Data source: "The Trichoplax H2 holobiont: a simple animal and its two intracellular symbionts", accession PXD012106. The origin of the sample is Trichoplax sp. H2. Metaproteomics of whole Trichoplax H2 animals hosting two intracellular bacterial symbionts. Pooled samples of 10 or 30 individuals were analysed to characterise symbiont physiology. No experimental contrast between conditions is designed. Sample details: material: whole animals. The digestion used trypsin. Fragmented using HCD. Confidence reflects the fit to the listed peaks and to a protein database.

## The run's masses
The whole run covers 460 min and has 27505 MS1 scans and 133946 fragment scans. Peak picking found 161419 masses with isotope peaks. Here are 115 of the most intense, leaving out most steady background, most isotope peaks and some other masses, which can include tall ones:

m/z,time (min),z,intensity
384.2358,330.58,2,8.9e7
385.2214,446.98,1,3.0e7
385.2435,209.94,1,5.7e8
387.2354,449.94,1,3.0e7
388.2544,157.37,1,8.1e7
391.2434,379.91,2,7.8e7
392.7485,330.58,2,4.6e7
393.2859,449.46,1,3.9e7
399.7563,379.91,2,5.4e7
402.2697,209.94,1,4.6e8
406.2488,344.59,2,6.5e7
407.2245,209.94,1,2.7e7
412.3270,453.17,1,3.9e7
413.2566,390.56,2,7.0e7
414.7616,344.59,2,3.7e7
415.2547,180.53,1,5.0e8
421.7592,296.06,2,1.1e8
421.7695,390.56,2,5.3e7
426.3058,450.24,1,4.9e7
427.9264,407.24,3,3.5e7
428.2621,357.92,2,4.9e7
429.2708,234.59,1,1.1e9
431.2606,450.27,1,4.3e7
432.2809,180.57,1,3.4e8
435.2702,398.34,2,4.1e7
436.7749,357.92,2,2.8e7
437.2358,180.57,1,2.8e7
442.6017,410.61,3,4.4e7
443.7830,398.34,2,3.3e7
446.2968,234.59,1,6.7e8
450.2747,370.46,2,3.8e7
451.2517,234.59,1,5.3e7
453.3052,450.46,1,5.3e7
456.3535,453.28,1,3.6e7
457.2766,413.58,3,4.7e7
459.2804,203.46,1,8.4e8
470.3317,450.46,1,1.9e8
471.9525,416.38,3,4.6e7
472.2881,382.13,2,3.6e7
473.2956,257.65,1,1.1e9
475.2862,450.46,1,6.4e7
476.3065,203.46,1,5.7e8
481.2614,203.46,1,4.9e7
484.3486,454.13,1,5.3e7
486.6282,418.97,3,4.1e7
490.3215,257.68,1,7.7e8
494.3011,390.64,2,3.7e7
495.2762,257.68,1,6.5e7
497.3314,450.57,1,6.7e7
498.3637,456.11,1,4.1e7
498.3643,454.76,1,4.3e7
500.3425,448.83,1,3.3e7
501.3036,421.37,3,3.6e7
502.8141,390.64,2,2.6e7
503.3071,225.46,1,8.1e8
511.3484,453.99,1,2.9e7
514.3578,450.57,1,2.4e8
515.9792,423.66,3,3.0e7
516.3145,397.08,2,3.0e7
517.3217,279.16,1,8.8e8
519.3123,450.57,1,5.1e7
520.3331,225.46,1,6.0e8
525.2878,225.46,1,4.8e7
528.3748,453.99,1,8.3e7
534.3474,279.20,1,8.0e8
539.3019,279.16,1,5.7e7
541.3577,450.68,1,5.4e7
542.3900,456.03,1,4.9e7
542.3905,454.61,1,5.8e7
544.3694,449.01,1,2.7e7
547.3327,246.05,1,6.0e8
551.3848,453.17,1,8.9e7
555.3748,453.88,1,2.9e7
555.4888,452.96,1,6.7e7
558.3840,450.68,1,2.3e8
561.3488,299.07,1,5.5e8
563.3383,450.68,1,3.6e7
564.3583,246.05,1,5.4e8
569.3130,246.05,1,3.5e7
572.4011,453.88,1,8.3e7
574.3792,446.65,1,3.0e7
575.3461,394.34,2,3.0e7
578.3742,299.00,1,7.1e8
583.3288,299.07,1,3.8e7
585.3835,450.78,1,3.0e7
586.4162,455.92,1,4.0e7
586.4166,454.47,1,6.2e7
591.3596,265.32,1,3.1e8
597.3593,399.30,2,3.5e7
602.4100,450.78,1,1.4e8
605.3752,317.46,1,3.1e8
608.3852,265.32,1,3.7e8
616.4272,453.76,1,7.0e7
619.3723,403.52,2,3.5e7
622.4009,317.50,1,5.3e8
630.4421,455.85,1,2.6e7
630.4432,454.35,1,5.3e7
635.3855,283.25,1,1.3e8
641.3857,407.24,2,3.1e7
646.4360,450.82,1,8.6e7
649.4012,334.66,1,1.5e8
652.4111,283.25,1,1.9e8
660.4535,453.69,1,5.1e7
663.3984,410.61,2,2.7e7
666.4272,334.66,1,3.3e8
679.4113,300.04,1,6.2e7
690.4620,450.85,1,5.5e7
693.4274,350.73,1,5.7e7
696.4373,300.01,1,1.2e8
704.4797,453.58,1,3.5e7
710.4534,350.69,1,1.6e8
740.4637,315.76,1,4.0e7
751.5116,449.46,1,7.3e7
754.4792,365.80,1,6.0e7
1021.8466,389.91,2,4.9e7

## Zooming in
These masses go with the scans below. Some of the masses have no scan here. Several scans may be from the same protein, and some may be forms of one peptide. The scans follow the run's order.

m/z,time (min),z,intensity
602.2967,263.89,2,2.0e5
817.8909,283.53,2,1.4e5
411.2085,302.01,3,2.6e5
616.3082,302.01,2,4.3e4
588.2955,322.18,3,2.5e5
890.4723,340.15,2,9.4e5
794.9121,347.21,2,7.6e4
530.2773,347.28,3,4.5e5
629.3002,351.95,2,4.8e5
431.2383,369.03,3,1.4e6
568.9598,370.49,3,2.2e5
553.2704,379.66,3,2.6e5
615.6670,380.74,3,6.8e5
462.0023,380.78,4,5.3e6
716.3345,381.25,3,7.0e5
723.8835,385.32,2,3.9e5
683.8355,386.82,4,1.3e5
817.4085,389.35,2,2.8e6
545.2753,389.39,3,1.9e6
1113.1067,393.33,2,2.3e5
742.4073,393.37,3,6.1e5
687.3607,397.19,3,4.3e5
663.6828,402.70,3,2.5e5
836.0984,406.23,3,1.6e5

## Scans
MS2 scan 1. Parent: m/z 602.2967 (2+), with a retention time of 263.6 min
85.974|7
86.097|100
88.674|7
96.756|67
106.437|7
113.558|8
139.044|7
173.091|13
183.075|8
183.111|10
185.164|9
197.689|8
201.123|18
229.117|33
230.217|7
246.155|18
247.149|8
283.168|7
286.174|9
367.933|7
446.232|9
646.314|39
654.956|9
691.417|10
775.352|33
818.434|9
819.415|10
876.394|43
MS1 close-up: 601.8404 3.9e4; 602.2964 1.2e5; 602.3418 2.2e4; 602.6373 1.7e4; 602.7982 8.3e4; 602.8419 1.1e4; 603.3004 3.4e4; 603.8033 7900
Marked peaks: imm. L/I (86.097) | a2 (201.123) | b2 (229.117) | y2 (246.155) | y4 (446.232) | y6 (646.314) | y7 (775.352) | y8 (876.394)
Match: IDVTEAEAEAR 0.99

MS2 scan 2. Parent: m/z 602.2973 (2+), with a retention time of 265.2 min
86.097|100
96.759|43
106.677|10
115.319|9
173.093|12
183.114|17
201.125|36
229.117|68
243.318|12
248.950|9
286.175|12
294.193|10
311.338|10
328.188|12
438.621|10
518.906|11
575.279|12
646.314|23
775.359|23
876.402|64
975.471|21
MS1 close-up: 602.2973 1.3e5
Same precursor as scan 1, but 2 min later. Shared peaks include that scan's b2, y6, y7 and y8.
Marked peaks: imm. L/I (86.097) | a2 (201.125) | b2 (229.117) | b3 (328.188) | y5 (575.279) | y6 (646.314) | y7 (775.359) | y8 (876.402) | y9 (975.471)
Match: IDVTEAEAEAR 0.99

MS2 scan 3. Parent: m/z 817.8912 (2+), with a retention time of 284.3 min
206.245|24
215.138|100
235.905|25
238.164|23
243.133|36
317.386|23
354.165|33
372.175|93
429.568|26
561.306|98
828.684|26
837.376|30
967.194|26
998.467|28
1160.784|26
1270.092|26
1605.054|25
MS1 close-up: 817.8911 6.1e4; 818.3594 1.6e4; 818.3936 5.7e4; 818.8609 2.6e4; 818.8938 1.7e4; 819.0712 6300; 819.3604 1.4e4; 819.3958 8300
Marked peaks: a2 (215.138) | b2 (243.133) | b3-H2O (354.165) | b3 (372.175) | y5 (561.306) | y7 (837.376)
Match: EIEIAQNEM[Oxidation]PGLM[Oxidation]K 0.90

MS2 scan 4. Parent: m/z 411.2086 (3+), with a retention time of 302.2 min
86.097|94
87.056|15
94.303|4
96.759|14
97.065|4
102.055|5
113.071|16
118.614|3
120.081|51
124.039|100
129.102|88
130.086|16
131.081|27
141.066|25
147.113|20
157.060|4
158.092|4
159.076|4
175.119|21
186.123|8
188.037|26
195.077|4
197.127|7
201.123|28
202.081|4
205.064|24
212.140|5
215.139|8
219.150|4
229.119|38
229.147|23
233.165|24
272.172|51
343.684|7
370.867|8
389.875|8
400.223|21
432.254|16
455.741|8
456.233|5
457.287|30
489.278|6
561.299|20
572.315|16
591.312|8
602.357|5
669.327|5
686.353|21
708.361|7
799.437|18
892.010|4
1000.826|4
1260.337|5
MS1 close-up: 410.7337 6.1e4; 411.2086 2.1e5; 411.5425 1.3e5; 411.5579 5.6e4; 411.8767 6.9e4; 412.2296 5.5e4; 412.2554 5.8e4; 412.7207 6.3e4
Marked peaks: imm. L/I (86.097) | imm. N (87.056) | imm. E (102.055) | b2-CH4SO (141.066) | y1-NH3 (158.092) | y1 (175.119) | b2 (205.064) | y4²⁺ (229.147) | y2 (272.172) | y6²⁺ (343.684) | precursor-CH4SO³⁺ (389.875) | y7²⁺ (400.223) | y8-H2O²⁺ (455.741) | y8-NH3²⁺ (456.233) | y4 (457.287) | y5 (572.315) | y6-NH3 (669.327) | y6 (686.353) | y7 (799.437)
Match: GM[Oxidation]VELNDGKPR 0.99

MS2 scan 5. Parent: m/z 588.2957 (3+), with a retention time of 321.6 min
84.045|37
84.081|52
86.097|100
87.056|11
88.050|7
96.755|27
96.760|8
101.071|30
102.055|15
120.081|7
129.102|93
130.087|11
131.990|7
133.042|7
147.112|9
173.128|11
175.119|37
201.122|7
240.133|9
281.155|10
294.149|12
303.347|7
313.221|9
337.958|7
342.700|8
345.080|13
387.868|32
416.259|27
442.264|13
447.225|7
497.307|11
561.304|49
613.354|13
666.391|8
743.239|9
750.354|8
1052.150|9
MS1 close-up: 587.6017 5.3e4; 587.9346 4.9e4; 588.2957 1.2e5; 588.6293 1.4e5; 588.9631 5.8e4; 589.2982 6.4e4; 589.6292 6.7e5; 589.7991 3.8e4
Marked peaks: imm. E-H2O (84.045) | imm. K-NH3 (84.081) | imm. L/I (86.097) | imm. N (87.056) | imm. Q (101.071) | imm. E (102.055) | y1-H2O (129.102) | y1-NH3 (130.087) | y1 (147.112) | b2-H2O (240.133) | y5²⁺ (281.155) | y2 (294.149) | b6²⁺ (342.700) | y4-NH3 (447.225) | y5-CH4SO (497.307) | y5 (561.304) | b5 (613.354)
Match: KEIEIAQNEM[Oxidation]PGLM[Oxidation]K 0.90

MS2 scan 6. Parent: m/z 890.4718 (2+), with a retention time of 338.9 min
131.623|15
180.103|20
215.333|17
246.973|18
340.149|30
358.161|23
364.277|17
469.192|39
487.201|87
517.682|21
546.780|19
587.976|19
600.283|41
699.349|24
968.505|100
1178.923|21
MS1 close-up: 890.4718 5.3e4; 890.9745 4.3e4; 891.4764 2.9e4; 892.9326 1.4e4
Marked peaks: b3-H2O (340.149) | b3 (358.161) | b4-H2O (469.192) | b4 (487.201) | b5 (600.283) | b6 (699.349) | y9 (968.505)
Match: [Acetyl]-VDTEIVLPAAEPQEVK 0.90

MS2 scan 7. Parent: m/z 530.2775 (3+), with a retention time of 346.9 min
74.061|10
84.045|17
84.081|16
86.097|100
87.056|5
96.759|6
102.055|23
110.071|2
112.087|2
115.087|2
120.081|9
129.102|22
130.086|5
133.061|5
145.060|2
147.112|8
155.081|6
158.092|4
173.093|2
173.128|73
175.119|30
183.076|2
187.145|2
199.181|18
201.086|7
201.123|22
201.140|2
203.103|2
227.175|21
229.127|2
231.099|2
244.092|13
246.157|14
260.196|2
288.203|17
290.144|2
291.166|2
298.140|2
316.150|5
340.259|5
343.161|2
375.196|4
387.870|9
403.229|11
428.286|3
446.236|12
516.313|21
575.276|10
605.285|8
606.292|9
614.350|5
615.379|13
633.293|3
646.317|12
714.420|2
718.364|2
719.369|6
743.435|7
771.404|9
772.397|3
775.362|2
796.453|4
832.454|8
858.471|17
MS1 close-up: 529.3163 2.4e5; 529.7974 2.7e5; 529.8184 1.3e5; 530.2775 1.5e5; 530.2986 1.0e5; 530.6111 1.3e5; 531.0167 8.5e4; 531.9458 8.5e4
Compared with scan 2, the neutral mass is about 385.23 Da heavier. The peaks in common include scan 2's y5, y6 and y7. Moved by the same mass: scan 2's b2 to 614.350 (b6 here).
Marked peaks: imm. T (74.061) | imm. E-H2O (84.045) | imm. K-NH3 (84.081) | imm. L/I (86.097) | imm. E (102.055) | imm. R-NH3 (112.087) | b2 (145.060) | y1-NH3 (158.092) | y1 (175.119) | y2-NH3 (229.127) | y2 (246.157) | y3 (375.196) | y4 (446.236) | y5 (575.276) | b6 (614.350) | y6 (646.317) | y7 (775.362) | b8-H2O (796.453)
Match: SGIKIDVTEAEAEAR 0.99
Another precursor seems to contribute: SLDQVLLDR, charge 2, m/z 529.80; its peaks: b2 (201.123) | y2 (290.144) | b3 (316.150) | y3 (403.229) | y4 (516.313) | y5 (615.379) | y6 (743.435) | y7 (858.471)

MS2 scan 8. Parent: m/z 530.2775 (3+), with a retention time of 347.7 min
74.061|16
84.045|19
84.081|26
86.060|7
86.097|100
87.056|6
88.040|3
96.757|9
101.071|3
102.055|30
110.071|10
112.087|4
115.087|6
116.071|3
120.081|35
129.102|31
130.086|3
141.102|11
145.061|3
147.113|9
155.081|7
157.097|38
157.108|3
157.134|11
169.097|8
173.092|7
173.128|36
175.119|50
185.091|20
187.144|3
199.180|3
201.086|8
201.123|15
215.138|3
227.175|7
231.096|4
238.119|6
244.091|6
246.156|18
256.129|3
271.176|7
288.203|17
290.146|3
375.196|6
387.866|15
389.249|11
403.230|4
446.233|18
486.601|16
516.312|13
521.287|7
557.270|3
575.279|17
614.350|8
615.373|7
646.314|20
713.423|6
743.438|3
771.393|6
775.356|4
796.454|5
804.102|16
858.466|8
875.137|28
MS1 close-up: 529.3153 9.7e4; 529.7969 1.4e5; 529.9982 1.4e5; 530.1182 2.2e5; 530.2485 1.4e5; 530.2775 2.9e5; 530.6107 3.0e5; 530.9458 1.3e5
Same precursor as scan 7. Recurring here: scan 7's b6, y1, y2, y3, y4, y5, y6 and y7.
Marked peaks: imm. T (74.061) | imm. E-H2O (84.045) | imm. K-NH3 (84.081) | imm. L/I (86.097) | imm. D (88.040) | imm. E (102.055) | imm. R-NH3 (112.087) | b2 (145.061) | y1-H2O (157.108) | y1 (175.119) | y2 (246.156) | y3 (375.196) | y4 (446.233) | y5-H2O (557.270) | y5 (575.279) | b6 (614.350) | y6 (646.314) | b7 (713.423) | y7 (775.356) | b8-H2O (796.454)
Match: SGIKIDVTEAEAEAR 0.99

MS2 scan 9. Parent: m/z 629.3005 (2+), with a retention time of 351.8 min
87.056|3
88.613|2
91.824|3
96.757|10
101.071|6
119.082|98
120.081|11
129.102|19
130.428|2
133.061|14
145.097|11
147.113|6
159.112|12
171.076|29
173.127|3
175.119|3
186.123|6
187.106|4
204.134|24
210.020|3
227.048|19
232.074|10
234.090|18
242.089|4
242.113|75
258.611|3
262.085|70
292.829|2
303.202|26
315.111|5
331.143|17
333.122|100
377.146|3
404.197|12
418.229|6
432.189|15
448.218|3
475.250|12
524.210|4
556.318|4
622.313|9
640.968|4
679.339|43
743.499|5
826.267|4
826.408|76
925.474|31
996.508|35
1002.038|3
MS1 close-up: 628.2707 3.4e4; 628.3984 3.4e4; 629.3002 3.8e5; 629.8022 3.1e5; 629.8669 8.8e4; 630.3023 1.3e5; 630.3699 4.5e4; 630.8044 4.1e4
Marked peaks: imm. F (120.081) | y1-H2O (129.102) | y1 (147.113) | y2-H2O (186.123) | y2-NH3 (187.106) | y2 (204.134) | int(C[Carbamidomethyl]A) (232.074) | a2 (234.090) | b2 (262.085) | y3 (303.202) | b3-H2O (315.111) | int(C[Carbamidomethyl]AV) (331.143) | b3 (333.122) | int(GFGD) (377.146) | a4 (404.197) | y4 (418.229) | b4 (432.189) | y5 (475.250) | y6 (622.313) | y7 (679.339) | y8 (826.408) | y9 (925.474) | y10 (996.508)
Match: TC[Carbamidomethyl]AVFGFGDVGK 0.99

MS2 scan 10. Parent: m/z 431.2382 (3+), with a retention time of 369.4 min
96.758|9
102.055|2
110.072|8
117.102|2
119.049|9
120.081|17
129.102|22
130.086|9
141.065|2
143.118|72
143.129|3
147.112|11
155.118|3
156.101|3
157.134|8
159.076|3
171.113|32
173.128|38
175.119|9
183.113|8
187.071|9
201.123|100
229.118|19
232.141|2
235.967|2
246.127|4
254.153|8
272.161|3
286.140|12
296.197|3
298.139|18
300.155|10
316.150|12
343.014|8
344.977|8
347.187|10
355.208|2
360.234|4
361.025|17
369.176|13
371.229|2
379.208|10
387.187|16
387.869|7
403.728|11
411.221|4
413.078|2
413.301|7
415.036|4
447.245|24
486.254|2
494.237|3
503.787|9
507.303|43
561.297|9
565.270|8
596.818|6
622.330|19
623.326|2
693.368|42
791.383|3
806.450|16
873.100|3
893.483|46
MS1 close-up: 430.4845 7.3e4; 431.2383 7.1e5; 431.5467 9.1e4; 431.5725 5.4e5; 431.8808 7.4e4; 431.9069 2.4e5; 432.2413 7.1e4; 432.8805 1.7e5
Marked peaks: imm. F (120.081) | y1-H2O (129.102) | y1-NH3 (130.086) | a2 (143.118) | y1 (147.112) | int(AD-CO) (159.076) | b2 (171.113) | int(IS-CO) (173.128) | int(IS-H2O) (183.113) | int(AD) (187.071) | int(IS) (201.123) | int(DI) (229.118) | y4²⁺ (254.153) | int(SLA) (272.161) | b3 (286.140) | int(DIS-H2O) (298.139) | int(ADI) (300.155) | int(DIS) (316.150) | y6²⁺ (347.187) | y3 (360.234) | int(ADIS) (387.187) | y7²⁺ (403.728) | y8²⁺ (447.245) | b5 (486.254) | y9²⁺ (503.787) | y4 (507.303) | y10²⁺ (561.297) | y11²⁺ (596.818) | y5 (622.330) | y6 (693.368) | y7 (806.450) | y8 (893.483)
Match: VADISLADFGRK 0.99

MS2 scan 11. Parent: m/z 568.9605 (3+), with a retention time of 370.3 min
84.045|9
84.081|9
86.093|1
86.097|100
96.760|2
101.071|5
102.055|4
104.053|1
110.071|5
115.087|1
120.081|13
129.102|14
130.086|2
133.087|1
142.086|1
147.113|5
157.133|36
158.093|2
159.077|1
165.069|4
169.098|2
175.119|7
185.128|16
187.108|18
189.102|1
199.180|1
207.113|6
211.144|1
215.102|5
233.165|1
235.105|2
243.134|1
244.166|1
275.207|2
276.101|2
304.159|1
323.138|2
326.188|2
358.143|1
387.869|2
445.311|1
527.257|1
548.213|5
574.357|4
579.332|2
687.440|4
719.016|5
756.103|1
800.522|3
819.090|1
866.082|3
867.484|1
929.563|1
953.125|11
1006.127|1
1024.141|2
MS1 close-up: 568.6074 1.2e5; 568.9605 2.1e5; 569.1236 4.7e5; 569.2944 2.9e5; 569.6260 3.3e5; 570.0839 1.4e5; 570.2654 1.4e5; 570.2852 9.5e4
Marked peaks: imm. E-H2O (84.045) | imm. K-NH3 (84.081) | imm. L/I (86.097) | imm. Q (101.071) | imm. E (102.055) | imm. M (104.053) | y1-H2O (129.102) | y1-NH3 (130.086) | y1 (147.113) | y2 (275.207) | b2 (276.101) | int(PME) (358.143) | y4 (445.311) | b5 (548.213) | y5 (574.357) | y10²⁺ (579.332) | y6 (687.440) | y7 (800.522) | y8 (929.563)
Match: M[Oxidation]QGSQPMEILEAVKK 0.99

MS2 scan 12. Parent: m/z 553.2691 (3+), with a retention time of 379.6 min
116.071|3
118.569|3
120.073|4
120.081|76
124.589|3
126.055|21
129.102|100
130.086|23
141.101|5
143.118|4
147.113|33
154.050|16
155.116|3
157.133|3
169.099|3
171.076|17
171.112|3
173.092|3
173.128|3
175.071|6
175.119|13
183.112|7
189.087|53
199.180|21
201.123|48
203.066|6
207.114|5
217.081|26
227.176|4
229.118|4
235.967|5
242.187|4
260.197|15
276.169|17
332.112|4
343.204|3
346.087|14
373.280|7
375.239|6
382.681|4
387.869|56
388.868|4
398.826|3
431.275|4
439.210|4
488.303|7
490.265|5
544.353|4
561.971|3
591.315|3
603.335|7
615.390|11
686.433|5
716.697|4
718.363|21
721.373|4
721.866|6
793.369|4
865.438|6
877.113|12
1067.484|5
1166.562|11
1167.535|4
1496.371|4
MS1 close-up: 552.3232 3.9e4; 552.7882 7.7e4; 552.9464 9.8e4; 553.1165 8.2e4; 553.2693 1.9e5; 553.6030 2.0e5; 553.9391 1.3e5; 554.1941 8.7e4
Marked peaks: imm. F (120.081) | y1-H2O (129.102) | y1-NH3 (130.086) | y1 (147.113) | a2 (189.087) | b2 (217.081) | y2-H2O (242.187) | y2 (260.197) | int(DDD) (346.087) | y3 (373.280) | int(FKV) (375.239) | y4 (488.303) | int(FKVD) (490.265) | b5 (591.315) | y5 (603.335) | y6 (718.363) | y12²⁺ (721.373) | b7 (793.369) | y7 (865.438) | y9 (1067.484) | y10 (1166.562)
Match: SEFKVDSFDDDLLK 0.99

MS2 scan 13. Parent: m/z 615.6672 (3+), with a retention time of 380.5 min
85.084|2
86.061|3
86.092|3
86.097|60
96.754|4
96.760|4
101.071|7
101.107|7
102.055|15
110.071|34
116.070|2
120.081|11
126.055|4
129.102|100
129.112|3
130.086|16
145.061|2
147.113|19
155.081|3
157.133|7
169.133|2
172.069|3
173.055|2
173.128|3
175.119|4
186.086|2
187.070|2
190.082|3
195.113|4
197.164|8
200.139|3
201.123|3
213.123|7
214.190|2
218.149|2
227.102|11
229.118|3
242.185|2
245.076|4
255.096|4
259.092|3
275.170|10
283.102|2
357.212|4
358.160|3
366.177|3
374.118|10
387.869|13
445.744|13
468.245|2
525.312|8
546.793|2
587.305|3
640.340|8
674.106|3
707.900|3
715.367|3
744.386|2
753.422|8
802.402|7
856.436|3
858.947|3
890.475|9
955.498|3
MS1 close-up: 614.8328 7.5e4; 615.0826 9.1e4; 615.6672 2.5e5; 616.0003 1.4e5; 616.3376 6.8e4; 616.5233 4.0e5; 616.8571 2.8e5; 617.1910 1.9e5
Marked peaks: imm. L/I (86.097) | a1 (101.107) | imm. E (102.055) | imm. H (110.071) | y1-H2O (129.102) | y1-NH3 (130.086) | y1 (147.113) | y2-H2O (200.139) | y2-NH3 (201.123) | a2 (214.190) | y2 (218.149) | int(LD) (229.118) | b2 (242.185) | int(DE) (245.076) | int(EE) (259.092) | y3 (275.170) | b3 (357.212) | int(LDE) (358.160) | int(HLD) (366.177) | int(DEE) (374.118) | y8²⁺ (445.744) | b4-H2O (468.245) | y5 (525.312) | y6 (640.340) | y7 (753.422) | y15²⁺ (802.402) | b8 (856.436) | y16²⁺ (858.947) | y8 (890.475) | b9 (955.498)
Match: KLDEEVAAVHLDHLGAK 0.99

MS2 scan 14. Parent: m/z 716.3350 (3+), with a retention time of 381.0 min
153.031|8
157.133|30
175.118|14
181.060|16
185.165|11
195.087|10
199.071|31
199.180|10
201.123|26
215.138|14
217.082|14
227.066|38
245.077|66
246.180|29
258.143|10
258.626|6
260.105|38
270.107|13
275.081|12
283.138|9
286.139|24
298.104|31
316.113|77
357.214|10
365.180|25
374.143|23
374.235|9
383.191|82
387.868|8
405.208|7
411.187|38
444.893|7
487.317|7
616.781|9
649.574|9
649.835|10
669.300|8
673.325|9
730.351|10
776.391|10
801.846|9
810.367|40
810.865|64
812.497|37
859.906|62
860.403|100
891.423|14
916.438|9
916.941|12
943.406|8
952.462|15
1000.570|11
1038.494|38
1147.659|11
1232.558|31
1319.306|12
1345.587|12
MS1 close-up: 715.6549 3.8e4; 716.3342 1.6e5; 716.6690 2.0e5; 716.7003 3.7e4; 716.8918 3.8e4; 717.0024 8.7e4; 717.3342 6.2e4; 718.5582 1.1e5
Marked peaks: int(GH) (195.087) | a2 (217.082) | b2-H2O (227.066) | b2 (245.077) | y2 (246.180) | int(VC[Carbamidomethyl]) (260.105) | int(C[Carbamidomethyl]N) (275.081) | b3-H2O (298.104) | b3 (316.113) | y3-NH3 (357.214) | y3 (374.235) | b4-H2O (411.187) | y4 (487.317) | y10²⁺ (616.781) | y11²⁺ (673.325) | y12²⁺ (730.351) | y6 (776.391) | y13-NH3²⁺ (801.846) | y13²⁺ (810.367) | y13²⁺ isotope (810.865) | y14²⁺ (859.906) | y14²⁺ isotope (860.403) | y7 (891.423) | y15²⁺ (916.438) | y15²⁺ isotope (916.941) | y8 (1038.494) | y10 (1232.558)
Match: EDAIVC[Carbamidomethyl]NIGHFDC[Carbamidomethyl]ELQVK 0.99

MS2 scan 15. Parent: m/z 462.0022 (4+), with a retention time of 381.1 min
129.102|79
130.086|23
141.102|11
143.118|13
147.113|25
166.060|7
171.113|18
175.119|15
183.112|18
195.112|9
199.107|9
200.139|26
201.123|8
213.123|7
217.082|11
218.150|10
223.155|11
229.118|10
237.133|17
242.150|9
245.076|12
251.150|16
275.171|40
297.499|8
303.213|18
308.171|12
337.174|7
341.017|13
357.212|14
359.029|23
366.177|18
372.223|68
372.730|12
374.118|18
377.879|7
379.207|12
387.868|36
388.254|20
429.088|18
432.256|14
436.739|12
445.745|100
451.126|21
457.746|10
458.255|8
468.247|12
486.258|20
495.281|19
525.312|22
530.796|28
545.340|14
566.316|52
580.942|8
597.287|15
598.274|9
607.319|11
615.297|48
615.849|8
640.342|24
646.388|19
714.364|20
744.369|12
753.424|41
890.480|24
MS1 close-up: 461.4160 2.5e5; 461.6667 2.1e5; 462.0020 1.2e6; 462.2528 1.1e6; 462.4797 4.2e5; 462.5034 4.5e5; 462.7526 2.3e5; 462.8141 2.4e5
Same neutral mass as scan 13, at another charge. Shared peaks include that scan's y1, y2, y3, y5, y6, y7, y8 and y8²⁺.
Marked peaks: y1-H2O (129.102) | y1-NH3 (130.086) | int(VA-CO) (143.118) | y1 (147.113) | int(VA) (171.113) | y2-H2O (200.139) | y2-NH3 (201.123) | int(DE-CO) (217.082) | y2 (218.150) | int(HL-CO) (223.155) | int(LD) (229.118) | int(VH) (237.133) | int(VAA) (242.150) | int(DE) (245.076) | int(HL) (251.150) | y3 (275.171) | y8³⁺ (297.499) | int(AVH) (308.171) | b3 (357.212) | int(HLD) (366.177) | int(DEE) (374.118) | y11³⁺ (377.879) | int(AAVH) (379.207) | y4 (388.254) | y8-H2O²⁺ (436.739) | y8²⁺ (445.745) | precursor-NH3⁴⁺ (457.746) | b4-H2O (468.247) | b4 (486.258) | y9²⁺ (495.281) | y5 (525.312) | y10²⁺ (530.796) | y11²⁺ (566.316) | b5-H2O (597.287) | b5-NH3 (598.274) | b5 (615.297) | y12²⁺ (615.849) | y6 (640.342) | b6 (714.364) | y7 (753.424) | y8 (890.480)
Match: KLDEEVAAVHLDHLGAK 0.99

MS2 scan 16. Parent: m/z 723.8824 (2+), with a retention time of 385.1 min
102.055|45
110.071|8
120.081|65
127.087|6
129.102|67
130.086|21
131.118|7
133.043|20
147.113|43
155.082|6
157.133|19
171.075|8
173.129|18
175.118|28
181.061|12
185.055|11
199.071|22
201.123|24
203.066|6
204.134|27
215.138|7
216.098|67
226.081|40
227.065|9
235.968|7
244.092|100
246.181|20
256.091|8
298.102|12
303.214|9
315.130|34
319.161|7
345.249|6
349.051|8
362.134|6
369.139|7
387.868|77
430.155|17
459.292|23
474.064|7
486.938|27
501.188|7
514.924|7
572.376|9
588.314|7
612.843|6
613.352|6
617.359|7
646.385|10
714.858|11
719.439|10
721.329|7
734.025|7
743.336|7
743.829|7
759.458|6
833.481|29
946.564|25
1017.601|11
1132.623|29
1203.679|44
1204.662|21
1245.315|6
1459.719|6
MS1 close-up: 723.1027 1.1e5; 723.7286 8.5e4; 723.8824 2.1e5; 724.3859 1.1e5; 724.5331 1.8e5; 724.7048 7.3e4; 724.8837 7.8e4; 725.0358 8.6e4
Marked peaks: imm. E (102.055) | imm. F (120.081) | y1-H2O (129.102) | y1-NH3 (130.086) | y1 (147.113) | a2 (216.098) | b2-H2O (226.081) | b2-NH3 (227.065) | b2 (244.092) | y2 (246.181) | b3-NH3 (298.102) | b3 (315.130) | y3 (345.249) | b4 (430.155) | y4 (459.292) | b5 (501.188) | y5 (572.376) | y6 (719.439) | y7 (833.481) | y8 (946.564) | y9 (1017.601) | y10 (1132.623) | y11 (1203.679)
Match: NEADALNFLNVVK 0.99

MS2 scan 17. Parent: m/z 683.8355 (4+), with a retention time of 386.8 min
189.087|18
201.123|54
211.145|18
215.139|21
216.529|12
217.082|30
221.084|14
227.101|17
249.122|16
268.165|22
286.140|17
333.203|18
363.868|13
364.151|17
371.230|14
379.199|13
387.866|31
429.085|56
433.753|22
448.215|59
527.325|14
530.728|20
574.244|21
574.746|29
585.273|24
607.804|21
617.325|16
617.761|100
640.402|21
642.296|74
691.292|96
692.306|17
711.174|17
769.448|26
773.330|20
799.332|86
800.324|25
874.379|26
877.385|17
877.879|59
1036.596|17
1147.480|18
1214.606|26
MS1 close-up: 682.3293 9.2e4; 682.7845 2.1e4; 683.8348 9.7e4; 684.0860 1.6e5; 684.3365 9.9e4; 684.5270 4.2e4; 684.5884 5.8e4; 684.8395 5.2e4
Marked peaks: int(SE-CO) (189.087) | int(PL) (211.145) | int(SE) (217.082) | int(EP) (227.101) | int(PLG) (268.165) | int(DIG) (286.140) | int(SEF) (364.151) | b8²⁺ (433.753) | y4 (448.215) | b5 (527.325) | y10²⁺ (530.728) | y11²⁺ (574.244) | y11²⁺ isotope (574.746) | y5 (585.273) | y12²⁺ (617.761) | b6 (640.402) | y6 (642.296) | y13²⁺ (691.292) | b7 (769.448) | y7 (773.330) | y15²⁺ (799.332) | y8 (874.379) | y17²⁺ (877.385) | b10 (1036.596) | y11 (1147.480)
Match: LKDIGLEPLGVSEFSSGETMGHSADR 0.99

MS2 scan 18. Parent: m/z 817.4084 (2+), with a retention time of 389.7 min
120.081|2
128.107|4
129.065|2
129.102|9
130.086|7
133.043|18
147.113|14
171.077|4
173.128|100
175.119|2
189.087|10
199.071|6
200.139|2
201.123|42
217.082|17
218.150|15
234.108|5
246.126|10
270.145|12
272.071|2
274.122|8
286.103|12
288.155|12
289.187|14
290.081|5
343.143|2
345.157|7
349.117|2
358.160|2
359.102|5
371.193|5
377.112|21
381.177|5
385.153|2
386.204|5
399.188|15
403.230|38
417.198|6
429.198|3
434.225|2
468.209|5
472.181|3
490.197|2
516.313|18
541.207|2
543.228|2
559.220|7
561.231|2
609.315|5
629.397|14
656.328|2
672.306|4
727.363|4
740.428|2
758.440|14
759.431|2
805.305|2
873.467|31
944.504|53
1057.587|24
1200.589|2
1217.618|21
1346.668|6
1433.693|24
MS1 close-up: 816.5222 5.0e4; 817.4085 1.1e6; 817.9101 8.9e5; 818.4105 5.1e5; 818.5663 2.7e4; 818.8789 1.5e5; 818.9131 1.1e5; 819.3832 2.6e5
Marked peaks: y1-H2O (129.102) | y1-NH3 (130.086) | imm. C(cam) (133.043) | y1 (147.113) | a2 (173.128) | int(SE-CO) (189.087) | int(SE-H2O) (199.071) | y2-H2O (200.139) | b2 (201.123) | int(SE) (217.082) | y2 (218.150) | int(C[Carbamidomethyl]L-CO) (246.126) | b3-H2O (270.145) | int(EC[Carbamidomethyl]-H2O) (272.071) | int(C[Carbamidomethyl]L) (274.122) | b3 (288.155) | y3 (289.187) | int(EC[Carbamidomethyl]) (290.081) | int(C[Carbamidomethyl]LA) (345.157) | int(DEL) (358.160) | int(SEC[Carbamidomethyl]-H2O) (359.102) | int(SEC[Carbamidomethyl]) (377.112) | y4-NH3 (386.204) | b4-H2O (399.188) | y4 (403.230) | b4 (417.198) | int(LADE) (429.198) | int(ISEC[Carbamidomethyl]) (490.197) | y5 (516.313) | b5-H2O (559.220) | y11²⁺ (609.315) | y6 (629.397) | b6-H2O (672.306) | y7-H2O (740.428) | y7 (758.440) | y8 (873.467) | y9 (944.504) | y10 (1057.587) | y11-NH3 (1200.589) | y11 (1217.618) | y12 (1346.668) | y13 (1433.693)
Match: SISEC[Carbamidomethyl]LADELINAAK 0.99

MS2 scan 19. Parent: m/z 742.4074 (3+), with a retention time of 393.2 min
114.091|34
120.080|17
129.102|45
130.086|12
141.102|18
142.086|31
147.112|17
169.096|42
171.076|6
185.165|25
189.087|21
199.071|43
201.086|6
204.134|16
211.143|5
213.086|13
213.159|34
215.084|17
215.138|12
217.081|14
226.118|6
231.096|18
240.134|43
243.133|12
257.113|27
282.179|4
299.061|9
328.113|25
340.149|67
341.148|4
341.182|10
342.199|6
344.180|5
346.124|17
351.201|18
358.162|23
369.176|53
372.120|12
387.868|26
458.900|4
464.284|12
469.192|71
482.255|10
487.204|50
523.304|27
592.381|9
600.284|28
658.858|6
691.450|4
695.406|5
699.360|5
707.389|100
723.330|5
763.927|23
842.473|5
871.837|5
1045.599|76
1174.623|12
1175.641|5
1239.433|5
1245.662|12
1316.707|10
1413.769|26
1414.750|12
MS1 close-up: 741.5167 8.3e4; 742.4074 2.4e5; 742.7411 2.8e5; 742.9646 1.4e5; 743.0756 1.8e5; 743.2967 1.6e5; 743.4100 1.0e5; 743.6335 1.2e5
Relative to scan 6, this peptide measures about 445.27 Da heavier. The peaks in common include scan 6's b3, b4, b5 and b6. Shifted by that mass: scan 6's y9 to 1413.769 (y13 here).
Marked peaks: a1 (114.091) | imm. F (120.080) | y1-H2O (129.102) | y1-NH3 (130.086) | int(PA-CO) (141.102) | b1 (142.086) | y1 (147.112) | int(PA) (169.096) | int(IV-CO) (185.165) | int(DT-CO) (189.087) | int(DT-H2O) (199.071) | int(AE) (201.086) | y2 (204.134) | int(LP) (211.143) | int(TE-H2O) (213.086) | int(IV) (213.159) | int(EI-CO) (215.138) | int(DT) (217.081) | int(PQ) (226.118) | int(TE) (231.096) | int(PAA) (240.134) | int(EI) (243.133) | b2 (257.113) | int(LPA) (282.179) | int(DTE-H2O) (328.113) | b3-H2O (340.149) | int(EIV) (342.199) | int(TEI) (344.180) | int(DTE) (346.124) | y3 (351.201) | b3 (358.162) | int(PAAE) (369.176) | y4 (464.284) | b4-H2O (469.192) | b4 (487.204) | y9²⁺ (523.304) | y5 (592.381) | b5 (600.284) | y12²⁺ (658.858) | y6 (691.450) | int(PQEVKL) (695.406) | b6 (699.360) | y13²⁺ (707.389) | y14²⁺ (763.927) | y9 (1045.599) | y12 (1316.707) | y13 (1413.769)
Match: [Acetyl]-VDTEIVLPAAEPQEVKLFGK 0.99

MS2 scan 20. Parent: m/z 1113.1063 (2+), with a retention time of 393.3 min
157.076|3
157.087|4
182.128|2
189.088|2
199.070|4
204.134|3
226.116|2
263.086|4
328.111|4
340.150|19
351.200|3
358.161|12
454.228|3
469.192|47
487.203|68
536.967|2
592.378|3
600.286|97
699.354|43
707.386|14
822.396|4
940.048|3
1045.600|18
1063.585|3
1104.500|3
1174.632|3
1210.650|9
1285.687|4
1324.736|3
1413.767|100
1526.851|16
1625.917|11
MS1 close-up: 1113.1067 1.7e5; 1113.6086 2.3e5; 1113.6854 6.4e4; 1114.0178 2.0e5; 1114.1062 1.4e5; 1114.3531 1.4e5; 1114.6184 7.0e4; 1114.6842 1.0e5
The same neutral mass as scan 19, at another charge and at about the same time. Shared peaks include that scan's b5, b6, y2, y3, y5, y9, y13 and y13²⁺.
Marked peaks: y2 (204.134) | int(PQ) (226.116) | b3-H2O (340.150) | y3 (351.200) | b3 (358.161) | int(PQEV) (454.228) | b4-H2O (469.192) | b4 (487.203) | y5 (592.378) | b5 (600.286) | b6 (699.354) | y13²⁺ (707.386) | y9 (1045.600) | y10 (1174.632) | y13 (1413.767) | y14 (1526.851) | y15 (1625.917)
Match: [Acetyl]-VDTEIVLPAAEPQEVKLFGK 0.99

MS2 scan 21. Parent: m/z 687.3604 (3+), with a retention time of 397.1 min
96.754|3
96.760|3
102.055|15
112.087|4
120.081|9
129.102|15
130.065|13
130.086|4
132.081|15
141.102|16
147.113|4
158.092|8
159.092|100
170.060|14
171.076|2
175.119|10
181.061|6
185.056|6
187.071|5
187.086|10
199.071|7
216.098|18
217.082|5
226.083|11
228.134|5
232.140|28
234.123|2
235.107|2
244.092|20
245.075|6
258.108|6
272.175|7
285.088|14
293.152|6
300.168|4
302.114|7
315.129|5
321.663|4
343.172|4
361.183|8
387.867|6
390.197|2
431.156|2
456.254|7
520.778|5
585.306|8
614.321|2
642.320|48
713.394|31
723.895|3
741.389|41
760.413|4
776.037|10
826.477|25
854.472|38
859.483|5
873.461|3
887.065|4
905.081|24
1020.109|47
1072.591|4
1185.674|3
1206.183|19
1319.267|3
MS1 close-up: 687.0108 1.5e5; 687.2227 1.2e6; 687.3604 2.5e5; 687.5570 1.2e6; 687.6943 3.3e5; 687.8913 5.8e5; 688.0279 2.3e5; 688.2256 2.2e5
Against scan 16, the neutral mass is about 613.31 Da heavier. Recurring here: that scan's b2, b3 and y1. Shifted by that mass: that scan's y2 to 859.483 (y7 here), y4 to 1072.591 (y9 here), y5 to 1185.674 (y10 here).
Marked peaks: imm. E (102.055) | imm. F (120.081) | y1-H2O (129.102) | y2-NH3²⁺ (130.065) | y1-NH3 (130.086) | y1 (147.113) | y3-NH3²⁺ (187.086) | a2 (216.098) | b2-H2O (226.083) | b2 (244.092) | b3 (315.129) | y3 (390.197) | y5-H2O (614.321) | y12²⁺ (723.895) | y6 (760.413) | y7 (859.483) | y15²⁺ (873.461) | y9 (1072.591) | y10 (1185.674)
Match: NEADALNFLNVVKEINEK 0.90

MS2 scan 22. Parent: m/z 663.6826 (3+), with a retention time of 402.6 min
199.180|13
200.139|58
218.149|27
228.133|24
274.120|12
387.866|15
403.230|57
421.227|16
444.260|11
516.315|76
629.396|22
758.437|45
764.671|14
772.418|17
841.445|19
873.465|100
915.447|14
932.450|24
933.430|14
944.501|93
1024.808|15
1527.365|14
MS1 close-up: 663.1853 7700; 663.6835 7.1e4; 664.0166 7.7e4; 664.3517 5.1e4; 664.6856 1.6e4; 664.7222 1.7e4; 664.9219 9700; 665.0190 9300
Against scan 18, this peptide measures about 355.22 Da heavier. Shared peaks include that scan's y2, y4, y5, y6, y7, y8 and y9. Moved by the same mass: scan 18's b4 to 772.418 (b7 here).
Marked peaks: a2 (200.139) | y2 (218.149) | b2 (228.133) | int(C[Carbamidomethyl]L) (274.120) | y4 (403.230) | y5 (516.315) | y6 (629.396) | y7 (758.437) | b7 (772.418) | y8 (873.465) | b8 (932.450) | y9 (944.501)
Match: NLKSISEC[Carbamidomethyl]LADELINAAK 0.99

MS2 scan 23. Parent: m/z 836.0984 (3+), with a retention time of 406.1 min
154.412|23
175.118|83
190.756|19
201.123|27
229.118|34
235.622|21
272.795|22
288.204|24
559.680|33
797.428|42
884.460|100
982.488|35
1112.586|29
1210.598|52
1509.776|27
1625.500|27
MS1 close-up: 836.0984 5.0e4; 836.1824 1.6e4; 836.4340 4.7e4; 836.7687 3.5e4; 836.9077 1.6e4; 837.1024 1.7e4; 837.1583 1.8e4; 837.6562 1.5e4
Marked peaks: y1 (175.118) | int(VT) (201.123) | int(EV) (229.118) | y2 (288.204) | y6 (797.428) | y7 (884.460) | b9 (982.488) | y9 (1112.586) | b11 (1210.598)
Match: SVTIHDTEVVEIADLSSQFFLR 0.90

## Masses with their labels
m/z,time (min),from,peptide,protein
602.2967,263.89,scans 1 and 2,IDVTEAEAEAR,E1 ubiquitin-activating enzyme (B3RWM5)
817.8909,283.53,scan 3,EIEIAQNEM[Oxidation]PGLM[Oxidation]K,Adenosylhomocysteinase (B3RVD8)
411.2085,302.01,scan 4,GM[Oxidation]VELNDGKPR,E1 ubiquitin-activating enzyme (B3RWM5)
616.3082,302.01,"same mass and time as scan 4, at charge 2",GM[Oxidation]VELNDGKPR,E1 ubiquitin-activating enzyme (B3RWM5)
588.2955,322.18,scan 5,KEIEIAQNEM[Oxidation]PGLM[Oxidation]K,Adenosylhomocysteinase (B3RVD8)
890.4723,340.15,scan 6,[Acetyl]-VDTEIVLPAAEPQEVK,40S ribosomal protein S5 (B3RP38)
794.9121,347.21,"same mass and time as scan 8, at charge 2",SGIKIDVTEAEAEAR,E1 ubiquitin-activating enzyme (B3RWM5)
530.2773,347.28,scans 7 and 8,SGIKIDVTEAEAEAR,E1 ubiquitin-activating enzyme (B3RWM5)
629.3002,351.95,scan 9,TC[Carbamidomethyl]AVFGFGDVGK,Adenosylhomocysteinase (B3RVD8)
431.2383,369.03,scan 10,VADISLADFGRK,Adenosylhomocysteinase (B3RVD8)
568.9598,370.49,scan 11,M[Oxidation]QGSQPMEILEAVKK,E1 ubiquitin-activating enzyme (B3RWM5)
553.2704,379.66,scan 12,SEFKVDSFDDDLLK,E1 ubiquitin-activating enzyme (B3RWM5)
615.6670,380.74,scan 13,KLDEEVAAVHLDHLGAK,Adenosylhomocysteinase (B3RVD8)
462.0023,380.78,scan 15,KLDEEVAAVHLDHLGAK,Adenosylhomocysteinase (B3RVD8)
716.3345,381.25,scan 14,EDAIVC[Carbamidomethyl]NIGHFDC[Carbamidomethyl]ELQVK,Adenosylhomocysteinase (B3RVD8)
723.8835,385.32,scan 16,NEADALNFLNVVK,E1 ubiquitin-activating enzyme (B3RWM5)
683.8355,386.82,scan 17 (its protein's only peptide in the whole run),LKDIGLEPLGVSEFSSGETMGHSADR,acetyl-CoA C-acyltransferase (B3RSZ4) (rests on one peptide)
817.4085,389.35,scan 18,SISEC[Carbamidomethyl]LADELINAAK,40S ribosomal protein S5 (B3RP38)
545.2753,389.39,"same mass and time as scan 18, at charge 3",SISEC[Carbamidomethyl]LADELINAAK,40S ribosomal protein S5 (B3RP38)
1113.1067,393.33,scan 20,[Acetyl]-VDTEIVLPAAEPQEVKLFGK,40S ribosomal protein S5 (B3RP38)
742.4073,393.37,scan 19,[Acetyl]-VDTEIVLPAAEPQEVKLFGK,40S ribosomal protein S5 (B3RP38)
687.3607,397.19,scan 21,NEADALNFLNVVKEINEK,E1 ubiquitin-activating enzyme (B3RWM5)
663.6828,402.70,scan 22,NLKSISEC[Carbamidomethyl]LADELINAAK,40S ribosomal protein S5 (B3RP38)
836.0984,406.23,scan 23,SVTIHDTEVVEIADLSSQFFLR,E1 ubiquitin-activating enzyme (B3RWM5)

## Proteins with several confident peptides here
- Scans 1, 2, 4, 7, 8, 11, 12, 16, 21 and 23: 8 peptides of E1 ubiquitin-activating enzyme (TRIADDRAFT_25768, B3RWM5, Trichoplax adhaerens). These scans cover residues 57-78, 214-224, 310-341, 636-650 and 760-774 of its 1016 residues.
- Scans 3, 5, 9, 10, 13, 14 and 15: 6 peptides of Adenosylhomocysteinase (TRIADDRAFT_63278, B3RVD8, Trichoplax adhaerens). These scans cover residues 9-34, 216-227, 293-310 and 390-406 of its 433 residues.
- Scans 6, 18, 19, 20 and 22: 4 peptides of 40S ribosomal protein S5 (TRIADDRAFT_37197, B3RP38, Trichoplax adhaerens). These scans cover residues 2-21 and 164-181 of its 203 residues.